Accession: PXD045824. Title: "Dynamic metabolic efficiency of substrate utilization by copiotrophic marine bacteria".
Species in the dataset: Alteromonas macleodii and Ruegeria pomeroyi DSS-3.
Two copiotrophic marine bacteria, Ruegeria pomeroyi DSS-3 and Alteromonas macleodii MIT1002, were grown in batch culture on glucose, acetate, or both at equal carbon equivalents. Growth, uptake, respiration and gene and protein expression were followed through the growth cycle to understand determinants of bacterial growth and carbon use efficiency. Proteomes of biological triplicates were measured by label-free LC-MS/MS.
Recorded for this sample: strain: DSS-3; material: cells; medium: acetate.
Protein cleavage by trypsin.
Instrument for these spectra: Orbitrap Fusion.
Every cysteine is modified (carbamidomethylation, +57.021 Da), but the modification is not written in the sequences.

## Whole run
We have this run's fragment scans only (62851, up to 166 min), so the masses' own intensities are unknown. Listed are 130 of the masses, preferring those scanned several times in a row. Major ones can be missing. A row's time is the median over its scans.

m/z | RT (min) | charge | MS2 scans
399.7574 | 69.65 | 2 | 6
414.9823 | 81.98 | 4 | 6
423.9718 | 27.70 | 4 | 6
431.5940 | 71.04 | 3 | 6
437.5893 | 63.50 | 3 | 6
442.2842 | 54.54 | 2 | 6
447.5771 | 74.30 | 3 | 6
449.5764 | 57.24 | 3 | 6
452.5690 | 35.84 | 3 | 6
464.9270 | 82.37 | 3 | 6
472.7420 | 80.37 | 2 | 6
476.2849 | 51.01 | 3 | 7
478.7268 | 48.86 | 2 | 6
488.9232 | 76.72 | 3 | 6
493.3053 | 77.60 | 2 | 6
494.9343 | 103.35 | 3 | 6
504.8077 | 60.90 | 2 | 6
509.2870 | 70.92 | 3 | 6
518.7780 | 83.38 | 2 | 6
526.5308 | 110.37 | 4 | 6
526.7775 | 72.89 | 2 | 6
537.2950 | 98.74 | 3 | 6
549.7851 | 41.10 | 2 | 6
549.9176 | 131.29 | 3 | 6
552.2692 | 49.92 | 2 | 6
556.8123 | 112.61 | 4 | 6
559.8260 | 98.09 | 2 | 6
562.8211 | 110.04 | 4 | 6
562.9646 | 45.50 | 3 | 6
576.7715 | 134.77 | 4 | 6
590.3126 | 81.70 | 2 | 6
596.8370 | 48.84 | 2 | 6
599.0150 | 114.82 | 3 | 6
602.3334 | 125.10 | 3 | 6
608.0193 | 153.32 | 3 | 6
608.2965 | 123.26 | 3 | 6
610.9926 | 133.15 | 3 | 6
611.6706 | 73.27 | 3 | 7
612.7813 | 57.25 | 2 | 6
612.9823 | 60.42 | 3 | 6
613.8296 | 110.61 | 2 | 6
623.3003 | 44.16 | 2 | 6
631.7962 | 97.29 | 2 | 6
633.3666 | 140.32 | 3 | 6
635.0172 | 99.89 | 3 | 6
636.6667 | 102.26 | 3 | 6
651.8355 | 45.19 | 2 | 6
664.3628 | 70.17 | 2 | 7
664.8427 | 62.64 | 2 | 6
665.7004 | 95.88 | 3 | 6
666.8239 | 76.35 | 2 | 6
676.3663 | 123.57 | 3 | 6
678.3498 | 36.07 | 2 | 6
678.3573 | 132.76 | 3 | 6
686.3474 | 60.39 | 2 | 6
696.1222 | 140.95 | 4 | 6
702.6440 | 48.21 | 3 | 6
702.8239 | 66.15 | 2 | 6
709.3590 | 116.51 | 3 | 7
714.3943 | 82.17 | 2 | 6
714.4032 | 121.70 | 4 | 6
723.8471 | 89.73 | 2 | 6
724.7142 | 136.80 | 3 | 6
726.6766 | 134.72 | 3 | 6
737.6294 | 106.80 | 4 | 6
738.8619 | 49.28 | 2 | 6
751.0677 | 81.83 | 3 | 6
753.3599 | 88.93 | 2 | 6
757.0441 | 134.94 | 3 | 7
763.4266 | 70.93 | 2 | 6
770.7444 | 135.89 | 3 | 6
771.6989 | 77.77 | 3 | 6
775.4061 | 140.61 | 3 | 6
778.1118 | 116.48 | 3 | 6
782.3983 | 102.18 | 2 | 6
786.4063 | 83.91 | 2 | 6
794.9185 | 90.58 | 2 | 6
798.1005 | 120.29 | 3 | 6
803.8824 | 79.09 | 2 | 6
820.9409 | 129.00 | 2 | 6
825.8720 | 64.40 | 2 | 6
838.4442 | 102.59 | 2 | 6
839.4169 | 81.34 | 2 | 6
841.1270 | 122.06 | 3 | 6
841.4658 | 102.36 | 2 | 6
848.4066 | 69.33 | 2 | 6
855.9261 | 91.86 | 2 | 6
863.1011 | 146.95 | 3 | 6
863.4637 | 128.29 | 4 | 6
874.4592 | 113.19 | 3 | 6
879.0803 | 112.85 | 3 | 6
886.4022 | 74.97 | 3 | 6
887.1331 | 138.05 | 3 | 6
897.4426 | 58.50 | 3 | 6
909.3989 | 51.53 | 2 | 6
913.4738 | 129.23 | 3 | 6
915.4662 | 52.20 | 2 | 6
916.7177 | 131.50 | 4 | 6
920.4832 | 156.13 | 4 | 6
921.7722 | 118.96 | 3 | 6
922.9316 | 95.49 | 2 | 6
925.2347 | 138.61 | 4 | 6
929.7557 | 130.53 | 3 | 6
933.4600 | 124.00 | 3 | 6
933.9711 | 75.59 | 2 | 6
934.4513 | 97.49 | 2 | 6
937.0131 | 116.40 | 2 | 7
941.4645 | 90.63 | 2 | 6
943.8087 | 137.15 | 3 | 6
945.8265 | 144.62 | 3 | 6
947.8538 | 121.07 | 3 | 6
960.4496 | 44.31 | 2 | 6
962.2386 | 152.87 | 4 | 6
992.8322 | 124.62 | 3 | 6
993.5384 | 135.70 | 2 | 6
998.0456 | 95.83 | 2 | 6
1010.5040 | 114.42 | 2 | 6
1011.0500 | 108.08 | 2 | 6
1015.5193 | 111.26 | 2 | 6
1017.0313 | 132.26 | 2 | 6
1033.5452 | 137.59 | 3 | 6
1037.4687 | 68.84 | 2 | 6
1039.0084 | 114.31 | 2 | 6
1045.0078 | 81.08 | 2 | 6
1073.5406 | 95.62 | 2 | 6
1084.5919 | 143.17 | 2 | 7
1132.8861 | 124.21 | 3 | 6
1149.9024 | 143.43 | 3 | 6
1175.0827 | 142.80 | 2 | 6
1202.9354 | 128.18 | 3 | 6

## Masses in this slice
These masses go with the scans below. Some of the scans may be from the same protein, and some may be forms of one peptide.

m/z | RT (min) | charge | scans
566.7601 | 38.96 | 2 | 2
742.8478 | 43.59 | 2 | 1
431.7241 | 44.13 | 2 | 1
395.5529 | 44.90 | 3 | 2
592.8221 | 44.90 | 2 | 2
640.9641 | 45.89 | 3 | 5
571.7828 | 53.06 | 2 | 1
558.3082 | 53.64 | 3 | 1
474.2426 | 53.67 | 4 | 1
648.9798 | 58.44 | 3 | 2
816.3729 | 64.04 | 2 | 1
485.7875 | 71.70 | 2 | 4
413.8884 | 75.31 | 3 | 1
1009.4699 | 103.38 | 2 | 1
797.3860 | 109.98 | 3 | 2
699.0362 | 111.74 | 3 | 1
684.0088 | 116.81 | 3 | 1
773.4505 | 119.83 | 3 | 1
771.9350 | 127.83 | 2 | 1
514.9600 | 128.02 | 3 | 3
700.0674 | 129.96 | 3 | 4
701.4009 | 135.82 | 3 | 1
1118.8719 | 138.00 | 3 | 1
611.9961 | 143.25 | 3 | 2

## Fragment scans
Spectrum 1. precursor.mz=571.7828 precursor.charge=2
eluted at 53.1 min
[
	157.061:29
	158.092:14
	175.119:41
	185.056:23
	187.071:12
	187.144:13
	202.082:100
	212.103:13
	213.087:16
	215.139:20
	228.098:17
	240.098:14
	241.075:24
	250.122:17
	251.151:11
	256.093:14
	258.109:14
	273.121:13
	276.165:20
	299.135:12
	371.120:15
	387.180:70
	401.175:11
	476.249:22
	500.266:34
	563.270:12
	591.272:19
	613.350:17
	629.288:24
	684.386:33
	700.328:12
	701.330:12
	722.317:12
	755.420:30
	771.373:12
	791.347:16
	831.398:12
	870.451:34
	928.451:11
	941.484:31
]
Best hit: unknown
Part of the spectrum fits: REDVEAASEMDAETR (3+), giving y1+ at 175.119 | y2+ at 276.165 | b3+ at 401.175 | y4+ at 476.249 | y5+ at 591.272 | b5+ at 629.288 | b6+ at 700.328 | y6+ at 722.317

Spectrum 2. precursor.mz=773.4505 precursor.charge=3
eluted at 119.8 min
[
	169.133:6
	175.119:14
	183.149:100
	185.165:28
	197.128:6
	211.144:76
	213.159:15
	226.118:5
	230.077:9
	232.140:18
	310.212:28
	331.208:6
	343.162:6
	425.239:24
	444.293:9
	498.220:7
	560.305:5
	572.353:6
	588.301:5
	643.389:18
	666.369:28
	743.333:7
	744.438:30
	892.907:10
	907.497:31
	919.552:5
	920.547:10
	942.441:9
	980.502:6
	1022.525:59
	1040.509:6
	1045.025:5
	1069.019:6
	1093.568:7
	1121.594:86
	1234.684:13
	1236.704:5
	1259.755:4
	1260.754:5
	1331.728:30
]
Best hit: no peptide assigned
Part of the spectrum fits: IVPIVDYTAQLVGR (2+), giving y1+ at 175.119 | b2+ at 213.159 | y2+ at 232.140 | b3+ at 310.212 | y3+ at 331.208 | y4+ at 444.293 | y5+ at 572.353 | y6+ at 643.389 | y7+ at 744.438 | y8+ at 907.497 | y9+ at 1022.525 | y10+ at 1121.594 | y11+ at 1234.684 | y12+ at 1331.728

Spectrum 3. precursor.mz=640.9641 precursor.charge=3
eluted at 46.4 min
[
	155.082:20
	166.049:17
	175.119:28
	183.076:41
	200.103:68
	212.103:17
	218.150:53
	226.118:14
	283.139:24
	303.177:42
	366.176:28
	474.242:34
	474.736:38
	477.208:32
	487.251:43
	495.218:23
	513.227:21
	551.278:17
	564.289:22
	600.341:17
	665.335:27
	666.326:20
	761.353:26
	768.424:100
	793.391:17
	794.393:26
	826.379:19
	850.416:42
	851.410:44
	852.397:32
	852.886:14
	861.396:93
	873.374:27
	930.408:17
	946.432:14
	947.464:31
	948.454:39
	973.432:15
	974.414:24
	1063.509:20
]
Best hit: unidentified

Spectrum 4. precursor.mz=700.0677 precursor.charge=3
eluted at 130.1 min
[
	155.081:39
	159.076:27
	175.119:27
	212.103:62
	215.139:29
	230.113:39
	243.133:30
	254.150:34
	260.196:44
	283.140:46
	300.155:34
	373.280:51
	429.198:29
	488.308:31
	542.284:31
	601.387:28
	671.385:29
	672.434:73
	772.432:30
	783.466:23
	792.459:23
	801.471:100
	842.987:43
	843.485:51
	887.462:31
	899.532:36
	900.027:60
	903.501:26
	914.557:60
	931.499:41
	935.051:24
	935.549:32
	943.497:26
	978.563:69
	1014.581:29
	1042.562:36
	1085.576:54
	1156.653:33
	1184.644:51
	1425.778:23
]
Best hit: AASALTRPYPGVIEALDLLK - 99%
Source protein: Phosphoglycolate phosphatase (gph-1, Q5LVB5)
Assignments: PG internal at 155.081 | AS internal at 159.076 | b3-H2O+ at 212.103 | LT internal at 215.139 | b3+ at 230.113 | IE internal at 243.133 | PGV internal at 254.150 | y2+ at 260.196 | b4-H2O+ at 283.140 | ALD internal at 300.155 | y3+ at 373.280 | EALD internal at 429.198 | y4+ at 488.308 | y5+ at 601.387 | b7+ at 671.385 | y6+ at 672.434 | y7-H2O+ at 783.466 | y14++ at 792.459 | y7+ at 801.471 | y15++ at 842.987 | y15++ isotope at 843.485 | y16++ at 899.532 | y16++ isotope at 900.027 | a9+ at 903.501 | y8+ at 914.557 | b9+ at 931.499 | y17++ at 935.051 | y17++ isotope at 935.549 | y18++ at 978.563 | b11+ at 1085.576 | a12+ at 1156.653 | b12+ at 1184.644

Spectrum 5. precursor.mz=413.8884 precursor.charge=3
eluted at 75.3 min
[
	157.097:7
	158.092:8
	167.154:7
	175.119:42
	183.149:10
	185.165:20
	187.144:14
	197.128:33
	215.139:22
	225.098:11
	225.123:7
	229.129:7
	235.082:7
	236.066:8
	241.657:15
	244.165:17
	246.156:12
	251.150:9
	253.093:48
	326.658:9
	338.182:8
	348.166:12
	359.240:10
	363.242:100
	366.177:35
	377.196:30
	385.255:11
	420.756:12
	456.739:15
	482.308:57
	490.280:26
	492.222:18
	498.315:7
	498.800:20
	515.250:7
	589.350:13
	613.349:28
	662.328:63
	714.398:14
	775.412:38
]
Best hit: VIDHLGLDMAR - 99%
Source protein: Phosphoglycolate phosphatase (gph-1, Q5LVB5)
Assignments: y1-NH3+ at 158.092 | y1+ at 175.119 | a2+ at 185.165 | y2-NH3+ at 229.129 | y2+ at 246.156 | IDH internal at 366.177 | y3+ at 377.196 | y8++ at 456.739 | y4+ at 492.222 | y6+ at 662.328 | y7+ at 775.412

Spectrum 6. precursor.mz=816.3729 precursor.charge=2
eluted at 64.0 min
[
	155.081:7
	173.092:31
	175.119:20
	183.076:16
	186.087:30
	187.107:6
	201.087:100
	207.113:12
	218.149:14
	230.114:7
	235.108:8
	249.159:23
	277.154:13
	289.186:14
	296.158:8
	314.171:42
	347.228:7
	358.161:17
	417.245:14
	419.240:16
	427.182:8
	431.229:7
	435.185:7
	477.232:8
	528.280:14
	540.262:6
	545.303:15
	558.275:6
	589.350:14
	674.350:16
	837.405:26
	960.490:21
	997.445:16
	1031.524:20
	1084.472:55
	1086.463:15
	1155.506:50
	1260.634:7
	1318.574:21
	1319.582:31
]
Best hit: EALYASCYEQQAAK - 99%
Source protein: Transcriptional regulator, TetR family (SPO3388, Q5LN24)
Assignments: a2+ at 173.092 | b2-H2O+ at 183.076 | b2+ at 201.087 | YA-CO internal at 207.113 | y2+ at 218.149 | YA internal at 235.108 | LY-CO internal at 249.159 | LY internal at 277.154 | y3+ at 289.186 | b3-H2O+ at 296.158 | b3+ at 314.171 | y4+ at 417.245 | b4+ at 477.232 | y5-NH3+ at 528.280 | y5+ at 545.303 | y6+ at 674.350 | y7+ at 837.405 | y8+ at 997.445 | y9+ at 1084.472 | y10+ at 1155.506 | y11+ at 1318.574 | y11+ isotope at 1319.582

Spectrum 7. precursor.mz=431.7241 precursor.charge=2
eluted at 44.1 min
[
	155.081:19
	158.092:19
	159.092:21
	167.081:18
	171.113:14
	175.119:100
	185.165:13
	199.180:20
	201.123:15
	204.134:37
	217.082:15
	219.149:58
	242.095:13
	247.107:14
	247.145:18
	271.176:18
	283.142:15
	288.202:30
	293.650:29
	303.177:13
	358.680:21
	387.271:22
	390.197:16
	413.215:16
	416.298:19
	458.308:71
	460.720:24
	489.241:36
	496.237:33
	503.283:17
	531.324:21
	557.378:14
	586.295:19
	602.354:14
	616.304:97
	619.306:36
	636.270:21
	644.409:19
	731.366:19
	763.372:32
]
Best hit: VFGEPASR - 90%
Source protein: TRAP dicarboxylate transporter, DctP subunit (SPO1454, Q5LTG0)
Assignments: y1-NH3+ at 158.092 | y1+ at 175.119 | a2+ at 219.149 | b2+ at 247.145 | y4-NH3+ at 413.215 | y6+ at 616.304 | y7+ at 763.372

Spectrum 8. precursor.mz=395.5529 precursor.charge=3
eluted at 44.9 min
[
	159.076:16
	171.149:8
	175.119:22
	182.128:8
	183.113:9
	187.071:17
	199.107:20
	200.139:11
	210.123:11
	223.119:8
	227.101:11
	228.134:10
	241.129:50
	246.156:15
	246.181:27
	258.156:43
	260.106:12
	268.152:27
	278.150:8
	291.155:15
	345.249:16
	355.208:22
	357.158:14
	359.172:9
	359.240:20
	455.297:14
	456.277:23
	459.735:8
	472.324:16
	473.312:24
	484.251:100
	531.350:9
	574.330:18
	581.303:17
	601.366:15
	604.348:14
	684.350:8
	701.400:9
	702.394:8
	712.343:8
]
Best hit: TRPEPMQVVK - 99%
Source protein: Thioesterase family protein (SPO2910, Q5LPD8)
Assignments: PE-CO internal at 199.107 | QV-CO internal at 200.139 | PE internal at 227.101 | QV internal at 228.134 | b2-NH3+ at 241.129 | y2+ at 246.181 | b2+ at 258.156 | MQ internal at 260.106 | b5++ at 291.155 | y3+ at 345.249 | b3+ at 355.208 | PMQ internal at 357.158 | MQV internal at 359.172 | y4-H2O+ at 455.297 | y4-NH3+ at 456.277 | y4+ at 473.312 | b4+ at 484.251 | b5+ at 581.303 | y5+ at 604.348 | a6+ at 684.350 | y6+ at 701.400 | b6+ at 712.343

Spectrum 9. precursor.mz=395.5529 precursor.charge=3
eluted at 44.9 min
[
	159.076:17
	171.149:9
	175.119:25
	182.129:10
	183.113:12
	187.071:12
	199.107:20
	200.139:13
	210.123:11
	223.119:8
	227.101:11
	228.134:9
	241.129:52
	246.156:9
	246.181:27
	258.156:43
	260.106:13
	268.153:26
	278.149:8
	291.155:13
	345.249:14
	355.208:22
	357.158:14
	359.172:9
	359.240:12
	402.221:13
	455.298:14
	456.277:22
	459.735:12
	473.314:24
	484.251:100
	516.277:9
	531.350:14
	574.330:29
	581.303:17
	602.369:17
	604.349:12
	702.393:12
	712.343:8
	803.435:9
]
Same precursor as scan 8 and at about the same time. Shared peaks include that scan's b3+, b4+, b5+, b5++, b6+, y2+, y3+ and y5+.
Best hit: TRPEPMQVVK - 99%
Source protein: Thioesterase family protein (SPO2910, Q5LPD8)
Assignments: PE-CO internal at 199.107 | QV-CO internal at 200.139 | PE internal at 227.101 | QV internal at 228.134 | b2-NH3+ at 241.129 | y2+ at 246.181 | b2+ at 258.156 | MQ internal at 260.106 | b5++ at 291.155 | y3+ at 345.249 | b3+ at 355.208 | PMQ internal at 357.158 | MQV internal at 359.172 | y4-H2O+ at 455.298 | y4-NH3+ at 456.277 | b4+ at 484.251 | b5+ at 581.303 | y5+ at 604.349 | b6+ at 712.343

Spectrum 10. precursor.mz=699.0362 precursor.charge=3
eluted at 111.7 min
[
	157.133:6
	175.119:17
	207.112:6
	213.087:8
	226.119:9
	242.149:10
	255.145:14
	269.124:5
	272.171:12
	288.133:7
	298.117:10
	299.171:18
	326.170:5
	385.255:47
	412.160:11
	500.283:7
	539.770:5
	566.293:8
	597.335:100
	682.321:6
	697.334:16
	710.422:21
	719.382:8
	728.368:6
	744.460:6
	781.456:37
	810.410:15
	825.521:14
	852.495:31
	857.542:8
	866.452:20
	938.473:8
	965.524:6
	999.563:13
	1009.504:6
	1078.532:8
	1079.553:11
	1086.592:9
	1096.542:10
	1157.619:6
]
Best hit: KPDPQMLQASFAALPDLPR - 99%
Source protein: Phosphoglycolate phosphatase (gph-1, Q5LVB5)
Assignments: y1+ at 175.119 | PD internal at 213.087 | PQ internal at 226.119 | LQ internal at 242.149 | y2-NH3+ at 255.145 | y2+ at 272.171 | y5++ at 299.171 | LPD internal at 326.170 | y3+ at 385.255 | y4+ at 500.283 | b10-H2O++ at 539.770 | b5+ at 566.293 | y5+ at 597.335 | PDPQML internal at 682.321 | b6+ at 697.334 | y6+ at 710.422 | y7+ at 781.456 | b7+ at 810.410 | y8+ at 852.495 | b8+ at 938.473 | y9+ at 999.563 | b9+ at 1009.504 | b10-H2O+ at 1078.532 | y10+ at 1086.592 | b10+ at 1096.542 | y11+ at 1157.619

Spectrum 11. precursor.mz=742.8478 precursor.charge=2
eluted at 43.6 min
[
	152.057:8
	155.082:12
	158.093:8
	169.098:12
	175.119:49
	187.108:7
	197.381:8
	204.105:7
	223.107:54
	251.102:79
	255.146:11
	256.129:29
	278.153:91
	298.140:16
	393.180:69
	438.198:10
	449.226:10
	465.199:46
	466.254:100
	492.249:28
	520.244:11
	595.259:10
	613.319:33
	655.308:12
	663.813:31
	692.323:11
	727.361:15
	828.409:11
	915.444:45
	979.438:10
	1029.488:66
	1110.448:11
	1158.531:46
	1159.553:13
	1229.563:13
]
Best hit: TGPAENSTNFPGHR - 99%
Source protein: Paraquat-inducible protein A, putative (SPO2673, Q5LQ23)
Assignments: GP internal at 155.082 | y1-NH3+ at 158.093 | PA internal at 169.098 | y1+ at 175.119 | b3+ at 256.129 | PAE internal at 298.140 | b5-H2O+ at 438.198 | y4-NH3+ at 449.226 | y4+ at 466.254 | y5+ at 613.319 | y12-NH3++ at 655.308 | y12++ at 663.813 | y13++ at 692.323 | y6+ at 727.361 | y7+ at 828.409 | y8+ at 915.444 | y9+ at 1029.488 | y10+ at 1158.531 | y11+ at 1229.563

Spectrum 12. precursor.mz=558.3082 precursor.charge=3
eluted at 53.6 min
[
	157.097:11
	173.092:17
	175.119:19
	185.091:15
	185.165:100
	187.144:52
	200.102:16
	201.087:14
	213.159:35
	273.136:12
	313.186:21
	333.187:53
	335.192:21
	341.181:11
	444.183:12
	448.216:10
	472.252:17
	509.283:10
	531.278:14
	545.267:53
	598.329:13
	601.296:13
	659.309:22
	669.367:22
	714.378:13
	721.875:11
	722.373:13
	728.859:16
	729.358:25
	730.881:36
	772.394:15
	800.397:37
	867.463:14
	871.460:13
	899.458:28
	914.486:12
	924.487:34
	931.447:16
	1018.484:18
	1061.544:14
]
Best hit: LVALNTHGPGQIHTSK - 90%
Source protein: TRAP dicarboxylate transporter, DctP subunit (SPO1454, Q5LTG0)
Assignments: a2+ at 185.165 | b2+ at 213.159 | y3+ at 335.192 | y4+ at 472.252 | y10++ at 531.278 | y14-H2O++ at 721.875 | y14-NH3++ at 722.373 | y14++ at 730.881 | y8+ at 867.463 | y9+ at 924.487 | y10+ at 1061.544
Likely co-fragmented peptide: TIENRDAVLNPDGTR (3+), giving y1+ at 175.119 | y3+ at 333.187 | y4+ at 448.216 | y5+ at 545.267 | y6+ at 659.309 | y7+ at 772.394 | y8+ at 871.460 | b8+ at 899.458

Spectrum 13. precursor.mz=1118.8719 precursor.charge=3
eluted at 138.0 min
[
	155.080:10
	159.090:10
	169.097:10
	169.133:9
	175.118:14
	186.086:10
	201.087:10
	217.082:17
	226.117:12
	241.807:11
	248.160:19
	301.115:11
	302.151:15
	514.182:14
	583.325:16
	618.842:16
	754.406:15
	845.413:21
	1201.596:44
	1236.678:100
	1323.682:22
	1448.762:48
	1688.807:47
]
Best hit: not identified

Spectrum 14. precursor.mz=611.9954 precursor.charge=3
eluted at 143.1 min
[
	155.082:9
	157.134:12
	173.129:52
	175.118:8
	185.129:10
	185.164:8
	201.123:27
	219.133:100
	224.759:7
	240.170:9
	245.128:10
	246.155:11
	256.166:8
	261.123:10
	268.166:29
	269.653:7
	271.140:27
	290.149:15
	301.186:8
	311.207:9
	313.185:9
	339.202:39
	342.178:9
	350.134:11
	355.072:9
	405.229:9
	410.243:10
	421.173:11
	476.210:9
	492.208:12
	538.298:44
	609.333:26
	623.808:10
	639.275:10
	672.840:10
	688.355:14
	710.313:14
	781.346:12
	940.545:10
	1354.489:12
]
Best hit: AAFADYAALPGLAAQALSI - 90%
Source protein: Phosphoglycolate phosphatase (gph-1, Q5LVB5)
Assignments: y2-H2O+ at 201.123 | y2+ at 219.133 | AAL internal at 256.166 | LPG internal at 268.166 | AAQ internal at 271.140 | b3+ at 290.149 | QAL internal at 313.185 | ALPG internal at 339.202 | AAQA internal at 342.178 | ADY internal at 350.134 | ADYA internal at 421.173 | b5+ at 476.210 | PGLAAQ internal at 538.298 | b6+ at 639.275 | b7+ at 710.313 | b8+ at 781.346 | y10+ at 940.545

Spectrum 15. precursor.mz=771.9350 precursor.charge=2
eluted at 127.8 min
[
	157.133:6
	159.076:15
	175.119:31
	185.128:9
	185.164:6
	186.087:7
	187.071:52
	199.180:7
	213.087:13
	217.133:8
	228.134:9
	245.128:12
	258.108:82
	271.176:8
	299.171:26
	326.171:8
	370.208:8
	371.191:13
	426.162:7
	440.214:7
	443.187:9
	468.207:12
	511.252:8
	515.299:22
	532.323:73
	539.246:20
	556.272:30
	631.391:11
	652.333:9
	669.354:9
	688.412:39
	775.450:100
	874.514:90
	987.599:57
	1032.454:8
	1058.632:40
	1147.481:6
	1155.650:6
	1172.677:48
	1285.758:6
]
Best hit: DAALNALVSGVPFIR - 99%
Source protein: Thioesterase family protein (SPO2910, Q5LPD8)
Assignments: AL-CO internal at 157.133 | a2+ at 159.076 | y1+ at 175.119 | AL internal at 185.128 | NA internal at 186.087 | b2+ at 187.071 | PF-CO internal at 217.133 | LN internal at 228.134 | PF internal at 245.128 | b3+ at 258.108 | y2-NH3+ at 271.176 | ALN internal at 299.171 | AALN internal at 370.208 | b4+ at 371.191 | b5-NH3+ at 468.207 | y4-NH3+ at 515.299 | y4+ at 532.323 | b6-NH3+ at 539.246 | b6+ at 556.272 | y5+ at 631.391 | b7-NH3+ at 652.333 | b7+ at 669.354 | y6+ at 688.412 | y7+ at 775.450 | y8+ at 874.514 | y9+ at 987.599 | y10+ at 1058.632 | y11-NH3+ at 1155.650 | y11+ at 1172.677 | y12+ at 1285.758

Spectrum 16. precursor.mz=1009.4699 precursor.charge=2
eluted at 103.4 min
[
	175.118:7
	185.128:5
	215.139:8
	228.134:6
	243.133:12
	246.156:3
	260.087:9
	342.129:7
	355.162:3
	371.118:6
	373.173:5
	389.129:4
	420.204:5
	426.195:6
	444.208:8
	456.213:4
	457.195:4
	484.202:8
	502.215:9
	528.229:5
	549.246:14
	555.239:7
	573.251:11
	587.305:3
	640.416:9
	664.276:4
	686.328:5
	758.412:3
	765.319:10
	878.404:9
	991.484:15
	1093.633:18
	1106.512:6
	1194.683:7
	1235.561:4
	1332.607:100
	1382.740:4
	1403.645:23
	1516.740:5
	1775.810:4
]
Best hit: IESGDLAPEDILTDENMR - 99%
Source protein: Thioesterase family protein (SPO2910, Q5LPD8)
Assignments: y1+ at 175.118 | LA internal at 185.128 | a2+ at 215.139 | b2+ at 243.133 | SGD internal at 260.087 | PED internal at 342.129 | SGDL internal at 373.173 | ESGD internal at 389.129 | y3+ at 420.204 | b5-H2O+ at 484.202 | b5+ at 502.215 | y4+ at 549.246 | y5+ at 664.276 | b7+ at 686.328 | y6+ at 765.319 | y7+ at 878.404 | y8+ at 991.484 | y9+ at 1106.512 | y10+ at 1235.561 | y11+ at 1332.607 | y12+ at 1403.645 | y13+ at 1516.740 | y16+ at 1775.810

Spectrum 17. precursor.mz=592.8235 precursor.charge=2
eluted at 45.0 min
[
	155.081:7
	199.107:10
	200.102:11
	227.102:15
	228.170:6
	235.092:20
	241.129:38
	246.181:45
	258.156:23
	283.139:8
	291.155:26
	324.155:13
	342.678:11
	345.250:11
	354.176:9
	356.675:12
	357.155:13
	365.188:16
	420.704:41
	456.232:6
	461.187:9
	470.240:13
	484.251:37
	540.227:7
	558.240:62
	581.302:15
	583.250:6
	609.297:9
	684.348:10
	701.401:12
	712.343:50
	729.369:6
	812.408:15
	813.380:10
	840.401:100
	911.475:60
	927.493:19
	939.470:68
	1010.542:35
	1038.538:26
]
Same neutral mass as scan 8, in a different charge state and at about the same time. The peaks in common include scan 8's b2+, b4+, b5+, b5++, b6+, y2+, y3+ and y6+.
Best hit: TRPEPMQVVK - 99%
Source protein: Thioesterase family protein (SPO2910, Q5LPD8)
Assignments: PE-CO internal at 199.107 | PE internal at 227.102 | y2-H2O+ at 228.170 | b2-NH3+ at 241.129 | y2+ at 246.181 | b2+ at 258.156 | b5++ at 291.155 | PEP internal at 324.155 | y3+ at 345.250 | b6++ at 356.675 | b7++ at 420.704 | b8++ at 470.240 | b4+ at 484.251 | b5+ at 581.302 | PEPMQ internal at 583.250 | a6+ at 684.348 | y6+ at 701.401 | b6+ at 712.343 | a7+ at 812.408 | b7+ at 840.401 | a8+ at 911.475 | y8+ at 927.493 | b8+ at 939.470 | a9+ at 1010.542 | b9+ at 1038.538

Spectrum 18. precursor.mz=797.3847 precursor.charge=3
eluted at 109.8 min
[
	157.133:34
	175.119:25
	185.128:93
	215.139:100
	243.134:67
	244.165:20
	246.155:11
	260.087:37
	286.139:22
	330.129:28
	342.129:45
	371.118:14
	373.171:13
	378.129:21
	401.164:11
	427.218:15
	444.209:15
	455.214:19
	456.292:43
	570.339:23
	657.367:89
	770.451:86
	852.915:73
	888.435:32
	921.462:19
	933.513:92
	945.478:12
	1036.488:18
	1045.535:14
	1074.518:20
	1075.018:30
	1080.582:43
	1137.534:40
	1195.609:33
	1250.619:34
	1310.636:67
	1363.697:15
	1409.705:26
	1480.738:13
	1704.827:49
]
Relative to scan 16, the neutral mass is about 372.21 Da heavier. The peaks in common include that scan's b2+. Moved by the same mass: scan 16's y4+ to 921.462 (y7+ here), y5+ to 1036.488 (y8+ here), y6+ to 1137.534 (y9+ here), y7+ to 1250.619 (y10+ here), y8+ to 1363.697 (y11+ here).
Best hit: IESGDLAPEDILTDENMRFPK - 90%
Source protein: Thioesterase family protein (SPO2910, Q5LPD8)
Assignments: a2+ at 215.139 | b2+ at 243.134 | y2+ at 244.165 | SGD internal at 260.087 | GDL internal at 286.139 | PED internal at 342.129 | SGDL internal at 373.171 | PEDI internal at 455.214 | y14++ at 852.915 | y15++ at 888.435 | y7+ at 921.462 | y8+ at 1036.488 | y19++ at 1074.518 | y19++ isotope at 1075.018 | y9+ at 1137.534 | y10+ at 1250.619 | y11+ at 1363.697 | y14+ at 1704.827
Likely co-fragmented peptide: IAVDDFYLSNPIAR (2+), giving y1+ at 175.119 | b2+ at 185.128 | y2+ at 246.155 | y4+ at 456.292 | y5+ at 570.339 | y6+ at 657.367 | y7+ at 770.451 | y8+ at 933.513 | y9+ at 1080.582 | y10+ at 1195.609 | y11+ at 1310.636 | y12+ at 1409.705 | y13+ at 1480.738

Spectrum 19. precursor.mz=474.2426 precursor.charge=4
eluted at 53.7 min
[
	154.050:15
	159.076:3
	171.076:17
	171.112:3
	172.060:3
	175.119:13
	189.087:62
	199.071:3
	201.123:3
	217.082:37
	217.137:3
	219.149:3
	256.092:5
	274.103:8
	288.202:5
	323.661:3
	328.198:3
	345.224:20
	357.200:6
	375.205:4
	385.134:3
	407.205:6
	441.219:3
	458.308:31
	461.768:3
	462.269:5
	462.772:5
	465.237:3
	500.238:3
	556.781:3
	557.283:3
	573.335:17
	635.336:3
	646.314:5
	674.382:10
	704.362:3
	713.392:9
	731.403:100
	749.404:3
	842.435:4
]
Best hit: unassigned

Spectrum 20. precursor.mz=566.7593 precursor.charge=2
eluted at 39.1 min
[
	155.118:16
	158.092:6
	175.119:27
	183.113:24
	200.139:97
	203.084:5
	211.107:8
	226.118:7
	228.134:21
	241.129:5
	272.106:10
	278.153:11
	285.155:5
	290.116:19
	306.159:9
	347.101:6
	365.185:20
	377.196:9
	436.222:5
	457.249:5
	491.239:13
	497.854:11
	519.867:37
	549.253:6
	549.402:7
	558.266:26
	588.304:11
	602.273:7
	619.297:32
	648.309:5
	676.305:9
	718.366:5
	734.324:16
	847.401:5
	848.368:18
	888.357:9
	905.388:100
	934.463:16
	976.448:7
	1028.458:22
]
Best hit: NLGNDQNAMR - 99%
Source protein: Uncharacterized protein (SPO3113, Q5LNU0)
Assignments: y1-NH3+ at 158.092 | y1+ at 175.119 | a2+ at 200.139 | AM internal at 203.084 | b2-NH3+ at 211.107 | b2+ at 228.134 | b3+ at 285.155 | y2+ at 306.159 | y3+ at 377.196 | y4+ at 491.239 | y5-NH3+ at 602.273 | y5+ at 619.297 | y6+ at 734.324 | y7+ at 848.368 | y8-NH3+ at 888.357 | y8+ at 905.388
Likely co-fragmented peptide: REEGGFPGAGR (2+), giving y5+ at 457.249 | b6+ at 676.305 | y8+ at 718.366 | y9+ at 847.401 | y10+ at 976.448

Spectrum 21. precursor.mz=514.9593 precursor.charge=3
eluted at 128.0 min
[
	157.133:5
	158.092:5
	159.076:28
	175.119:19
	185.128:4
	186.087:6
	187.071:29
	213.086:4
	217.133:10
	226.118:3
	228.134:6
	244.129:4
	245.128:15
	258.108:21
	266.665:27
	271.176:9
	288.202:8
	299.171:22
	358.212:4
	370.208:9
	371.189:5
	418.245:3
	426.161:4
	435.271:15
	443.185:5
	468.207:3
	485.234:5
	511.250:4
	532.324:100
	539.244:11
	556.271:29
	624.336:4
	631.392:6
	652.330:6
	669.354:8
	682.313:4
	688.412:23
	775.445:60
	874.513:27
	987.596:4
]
The same neutral mass as scan 15, in a different charge state and at about the same time. Shared peaks include scan 15's b7+, y1+, y4+, y5+, y6+, y7+, y8+ and y9+.
Best hit: DAALNALVSGVPFIR - 99%
Source protein: Thioesterase family protein (SPO2910, Q5LPD8)
Assignments: AL-CO internal at 157.133 | y1-NH3+ at 158.092 | a2+ at 159.076 | y1+ at 175.119 | AL internal at 185.128 | NA internal at 186.087 | b2+ at 187.071 | PF-CO internal at 217.133 | VSG-H2O internal at 226.118 | LN internal at 228.134 | VSG internal at 244.129 | PF internal at 245.128 | b3+ at 258.108 | y4++ at 266.665 | y2-NH3+ at 271.176 | y2+ at 288.202 | ALN internal at 299.171 | PFI internal at 358.212 | AALN internal at 370.208 | b4+ at 371.189 | y3-NH3+ at 418.245 | y3+ at 435.271 | b5-NH3+ at 468.207 | b5+ at 485.234 | y4+ at 532.324 | b6-NH3+ at 539.244 | b6+ at 556.271 | y5+ at 631.392 | b7-NH3+ at 652.330 | b7+ at 669.354 | y6+ at 688.412 | y7+ at 775.445 | y8+ at 874.513 | y9+ at 987.596

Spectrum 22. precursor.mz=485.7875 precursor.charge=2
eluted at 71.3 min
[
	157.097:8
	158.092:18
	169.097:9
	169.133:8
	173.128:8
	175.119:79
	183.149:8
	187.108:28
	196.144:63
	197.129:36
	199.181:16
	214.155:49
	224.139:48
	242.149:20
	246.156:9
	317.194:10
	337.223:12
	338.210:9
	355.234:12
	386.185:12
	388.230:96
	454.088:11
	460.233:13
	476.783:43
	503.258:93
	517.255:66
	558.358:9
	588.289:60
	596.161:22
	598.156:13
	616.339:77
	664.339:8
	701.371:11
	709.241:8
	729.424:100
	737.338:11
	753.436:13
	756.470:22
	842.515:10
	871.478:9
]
Best hit: QLLLDAAAR - 99%
Source protein: Transcriptional regulator, TetR family (SPO3388, Q5LN24)
Assignments: y1-NH3+ at 158.092 | y1+ at 175.119 | a2+ at 214.155 | b2-H2O+ at 224.139 | b2+ at 242.149 | y2+ at 246.156 | y3+ at 317.194 | b3-H2O+ at 337.223 | b3-NH3+ at 338.210 | b3+ at 355.234 | y4+ at 388.230 | precursor-H2O++ at 476.783 | y5+ at 503.258 | y6+ at 616.339 | y7+ at 729.424 | y8+ at 842.515

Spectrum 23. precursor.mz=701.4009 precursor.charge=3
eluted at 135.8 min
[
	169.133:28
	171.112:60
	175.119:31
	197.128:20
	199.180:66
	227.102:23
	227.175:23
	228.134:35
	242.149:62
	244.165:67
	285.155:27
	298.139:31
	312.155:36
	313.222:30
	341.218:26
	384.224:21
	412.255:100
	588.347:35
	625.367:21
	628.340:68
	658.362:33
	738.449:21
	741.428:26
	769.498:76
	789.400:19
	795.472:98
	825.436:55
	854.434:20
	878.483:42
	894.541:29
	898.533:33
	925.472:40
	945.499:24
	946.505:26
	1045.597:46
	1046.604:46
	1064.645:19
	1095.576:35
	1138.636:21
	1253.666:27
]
Best hit: IGGGVAGDVGAALGLVGINVPAPK - 99%
Source protein: TRAP dicarboxylate transporter, DctP subunit (SPO1454, Q5LTG0)
Assignments: b2+ at 171.112 | b3+ at 228.134 | ALG internal at 242.149 | y2+ at 244.165 | b4+ at 285.155 | b5+ at 384.224 | y4+ at 412.255 | y6+ at 625.367 | y7+ at 738.449 | y8+ at 795.472 | b11+ at 854.434 | y9+ at 894.541 | b12+ at 925.472 | y11+ at 1064.645 | b14+ at 1095.576
Likely co-fragmented peptide: ILGGLPEAVDFLHLPNLER (3+), giving y1+ at 175.119 | b2+ at 227.175 | b4+ at 341.218 | y5+ at 628.340 | y6+ at 741.428 | y7+ at 878.483 | y9+ at 1138.636 | y10+ at 1253.666

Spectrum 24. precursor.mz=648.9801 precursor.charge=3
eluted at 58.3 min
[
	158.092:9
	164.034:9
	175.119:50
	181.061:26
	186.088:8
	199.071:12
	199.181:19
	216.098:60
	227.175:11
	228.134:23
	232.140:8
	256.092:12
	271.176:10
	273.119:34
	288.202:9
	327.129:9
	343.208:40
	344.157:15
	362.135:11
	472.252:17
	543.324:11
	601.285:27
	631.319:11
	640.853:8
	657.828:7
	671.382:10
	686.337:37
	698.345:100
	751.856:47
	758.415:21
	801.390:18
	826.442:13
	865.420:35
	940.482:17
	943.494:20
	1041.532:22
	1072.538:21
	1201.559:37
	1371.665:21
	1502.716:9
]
Best hit: SQGAVMGICTNKPEEPAR - 99%
Source protein: Phosphoglycolate phosphatase (gph-1, Q5LVB5)
Assignments: y1-NH3+ at 158.092 | y1+ at 175.119 | QG internal at 186.088 | b2-NH3+ at 199.071 | b2+ at 216.098 | GAV internal at 228.134 | b3-NH3+ at 256.092 | b3+ at 273.119 | b4-NH3+ at 327.129 | y3+ at 343.208 | b4+ at 344.157 | y4+ at 472.252 | y11++ at 657.828 | y12++ at 686.337 | y6+ at 698.345 | y13++ at 751.856 | y14++ at 801.390 | y7+ at 826.442 | y16++ at 865.420 | y8+ at 940.482 | y9+ at 1041.532 | y10+ at 1201.559 | y12+ at 1371.665 | y13+ at 1502.716
Likely co-fragmented peptide: LLEGQSGAGPITR (2+), giving b2+ at 227.175 | y5+ at 543.324 | y7+ at 671.382 | y8+ at 758.415 | y10+ at 943.494 | y11+ at 1072.538

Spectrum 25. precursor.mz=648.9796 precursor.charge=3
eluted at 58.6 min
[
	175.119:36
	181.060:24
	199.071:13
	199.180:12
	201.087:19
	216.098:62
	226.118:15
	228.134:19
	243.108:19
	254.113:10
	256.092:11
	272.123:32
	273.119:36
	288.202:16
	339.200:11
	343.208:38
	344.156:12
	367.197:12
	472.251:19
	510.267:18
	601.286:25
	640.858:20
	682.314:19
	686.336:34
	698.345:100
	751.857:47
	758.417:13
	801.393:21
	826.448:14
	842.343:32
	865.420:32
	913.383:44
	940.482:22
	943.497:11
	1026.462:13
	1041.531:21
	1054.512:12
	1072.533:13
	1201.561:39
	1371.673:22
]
The same precursor as scan 24 and at about the same time. Shared peaks include scan 24's y8+, y9+, y10+, y12+, y12++, y13++, y14++ and y16++.
Best hit: SQGAVMGICTNKPEEPAR - 99%
Source protein: Phosphoglycolate phosphatase (gph-1, Q5LVB5)
Assignments: y1+ at 175.119 | b2-NH3+ at 199.071 | b2+ at 216.098 | GAV internal at 228.134 | b3-NH3+ at 256.092 | b3+ at 273.119 | y3+ at 343.208 | b4+ at 344.156 | y4+ at 472.251 | y12++ at 686.336 | y6+ at 698.345 | y13++ at 751.857 | y14++ at 801.393 | y7+ at 826.448 | y16++ at 865.420 | y8+ at 940.482 | y9+ at 1041.531 | y10+ at 1201.561 | y12+ at 1371.673
Likely co-fragmented peptide: EAALACGDGPIHS (2+), giving b2+ at 201.087 | y2+ at 243.108 | b3+ at 272.123 | y5+ at 510.267 | y7+ at 682.314 | y8+ at 842.343 | y9+ at 913.383 | y10+ at 1026.462

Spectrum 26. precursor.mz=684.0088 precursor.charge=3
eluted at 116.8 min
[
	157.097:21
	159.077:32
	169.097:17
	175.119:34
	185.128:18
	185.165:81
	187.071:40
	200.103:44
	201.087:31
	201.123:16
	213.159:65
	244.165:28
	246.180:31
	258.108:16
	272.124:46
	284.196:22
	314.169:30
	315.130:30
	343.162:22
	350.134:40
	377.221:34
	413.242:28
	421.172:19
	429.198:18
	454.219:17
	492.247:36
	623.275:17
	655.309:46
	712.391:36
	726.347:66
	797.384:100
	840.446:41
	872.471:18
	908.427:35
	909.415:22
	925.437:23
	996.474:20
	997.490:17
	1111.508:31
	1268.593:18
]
Best hit: VLAELDAAGVDAQAAYDMVK - 99%
Source protein: TRAP dicarboxylate transporter, DctP subunit (SPO1454, Q5LTG0)
Assignments: GV internal at 157.097 | DA-CO internal at 159.077 | LA internal at 185.128 | a2+ at 185.165 | DA internal at 187.071 | AQ internal at 200.103 | AE internal at 201.087 | b2+ at 213.159 | y2+ at 246.180 | DAA internal at 258.108 | GVD internal at 272.124 | b3+ at 284.196 | LAE internal at 314.169 | DAQ internal at 315.130 | AGVD internal at 343.162 | AYD internal at 350.134 | y3+ at 377.221 | b4+ at 413.242 | AAYD internal at 421.172 | AELD internal at 429.198 | y8-H2O++ at 454.219 | y4+ at 492.247 | y5+ at 655.309 | b7+ at 712.391 | y6+ at 726.347 | y7+ at 797.384 | b9+ at 840.446 | y8-NH3+ at 908.427 | y8+ at 925.437 | y9+ at 996.474 | y10+ at 1111.508

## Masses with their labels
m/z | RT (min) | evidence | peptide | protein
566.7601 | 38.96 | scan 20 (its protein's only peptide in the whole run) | NLGNDQNAMR | Uncharacterized protein (Q5LNU0) (rests on one peptide)
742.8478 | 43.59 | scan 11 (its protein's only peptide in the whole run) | TGPAENSTNFPGHR | Paraquat-inducible protein A, putative (Q5LQ23) (rests on one peptide)
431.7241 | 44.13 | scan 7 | VFGEPASR | TRAP dicarboxylate transporter, DctP subunit (Q5LTG0)
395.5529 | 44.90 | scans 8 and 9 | TRPEPMQVVK | Thioesterase family protein (Q5LPD8)
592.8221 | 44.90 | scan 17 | TRPEPMQVVK | Thioesterase family protein (Q5LPD8)
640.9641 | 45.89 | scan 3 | not assigned | -
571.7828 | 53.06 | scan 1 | not assigned | -
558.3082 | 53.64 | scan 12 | LVALNTHGPGQIHTSK | TRAP dicarboxylate transporter, DctP subunit (Q5LTG0)
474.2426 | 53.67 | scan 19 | not assigned | -
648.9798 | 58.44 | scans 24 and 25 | SQGAVMGICTNKPEEPAR | gph-1
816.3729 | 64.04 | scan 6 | EALYASCYEQQAAK | Transcriptional regulator, TetR family (Q5LN24)
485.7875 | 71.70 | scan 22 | QLLLDAAAR | Transcriptional regulator, TetR family (Q5LN24)
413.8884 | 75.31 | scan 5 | VIDHLGLDMAR | gph-1
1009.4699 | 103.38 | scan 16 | IESGDLAPEDILTDENMR | Thioesterase family protein (Q5LPD8)
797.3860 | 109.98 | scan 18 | IESGDLAPEDILTDENMRFPK | Thioesterase family protein (Q5LPD8)
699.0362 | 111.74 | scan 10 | KPDPQMLQASFAALPDLPR | gph-1
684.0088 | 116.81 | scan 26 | VLAELDAAGVDAQAAYDMVK | TRAP dicarboxylate transporter, DctP subunit (Q5LTG0)
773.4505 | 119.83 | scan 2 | not assigned | -
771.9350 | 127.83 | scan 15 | DAALNALVSGVPFIR | Thioesterase family protein (Q5LPD8)
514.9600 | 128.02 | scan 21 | DAALNALVSGVPFIR | Thioesterase family protein (Q5LPD8)
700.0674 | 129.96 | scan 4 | AASALTRPYPGVIEALDLLK | gph-1
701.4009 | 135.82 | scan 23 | IGGGVAGDVGAALGLVGINVPAPK | TRAP dicarboxylate transporter, DctP subunit (Q5LTG0)
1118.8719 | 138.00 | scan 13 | not assigned | -
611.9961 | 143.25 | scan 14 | AAFADYAALPGLAAQALSI | gph-1

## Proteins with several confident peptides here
- Scans 4, 5, 10, 14, 24 and 25: 5 peptides of Phosphoglycolate phosphatase (gph-1, Q5LVB5). These scans cover residues 56-66, 81-118, 143-161 and 200-218 of its 218 residues.
- Scans 6 and 22: 2 peptides of Transcriptional regulator, TetR family (SPO3388, Q5LN24). These scans cover residues 16-24 and 58-71 of its 207 residues.
- Scans 7, 12, 23 and 26: 4 peptides of TRAP dicarboxylate transporter, DctP subunit (SPO1454, Q5LTG0). These scans cover residues 155-170, 185-208, 276-283 and 330-349 of its 355 residues.
- Scans 8, 9, 15, 16, 17, 18 and 21: 4 peptides of Thioesterase family protein (SPO2910, Q5LPD8). These scans cover residues 4-13, 17-31 and 89-109 of its 172 residues.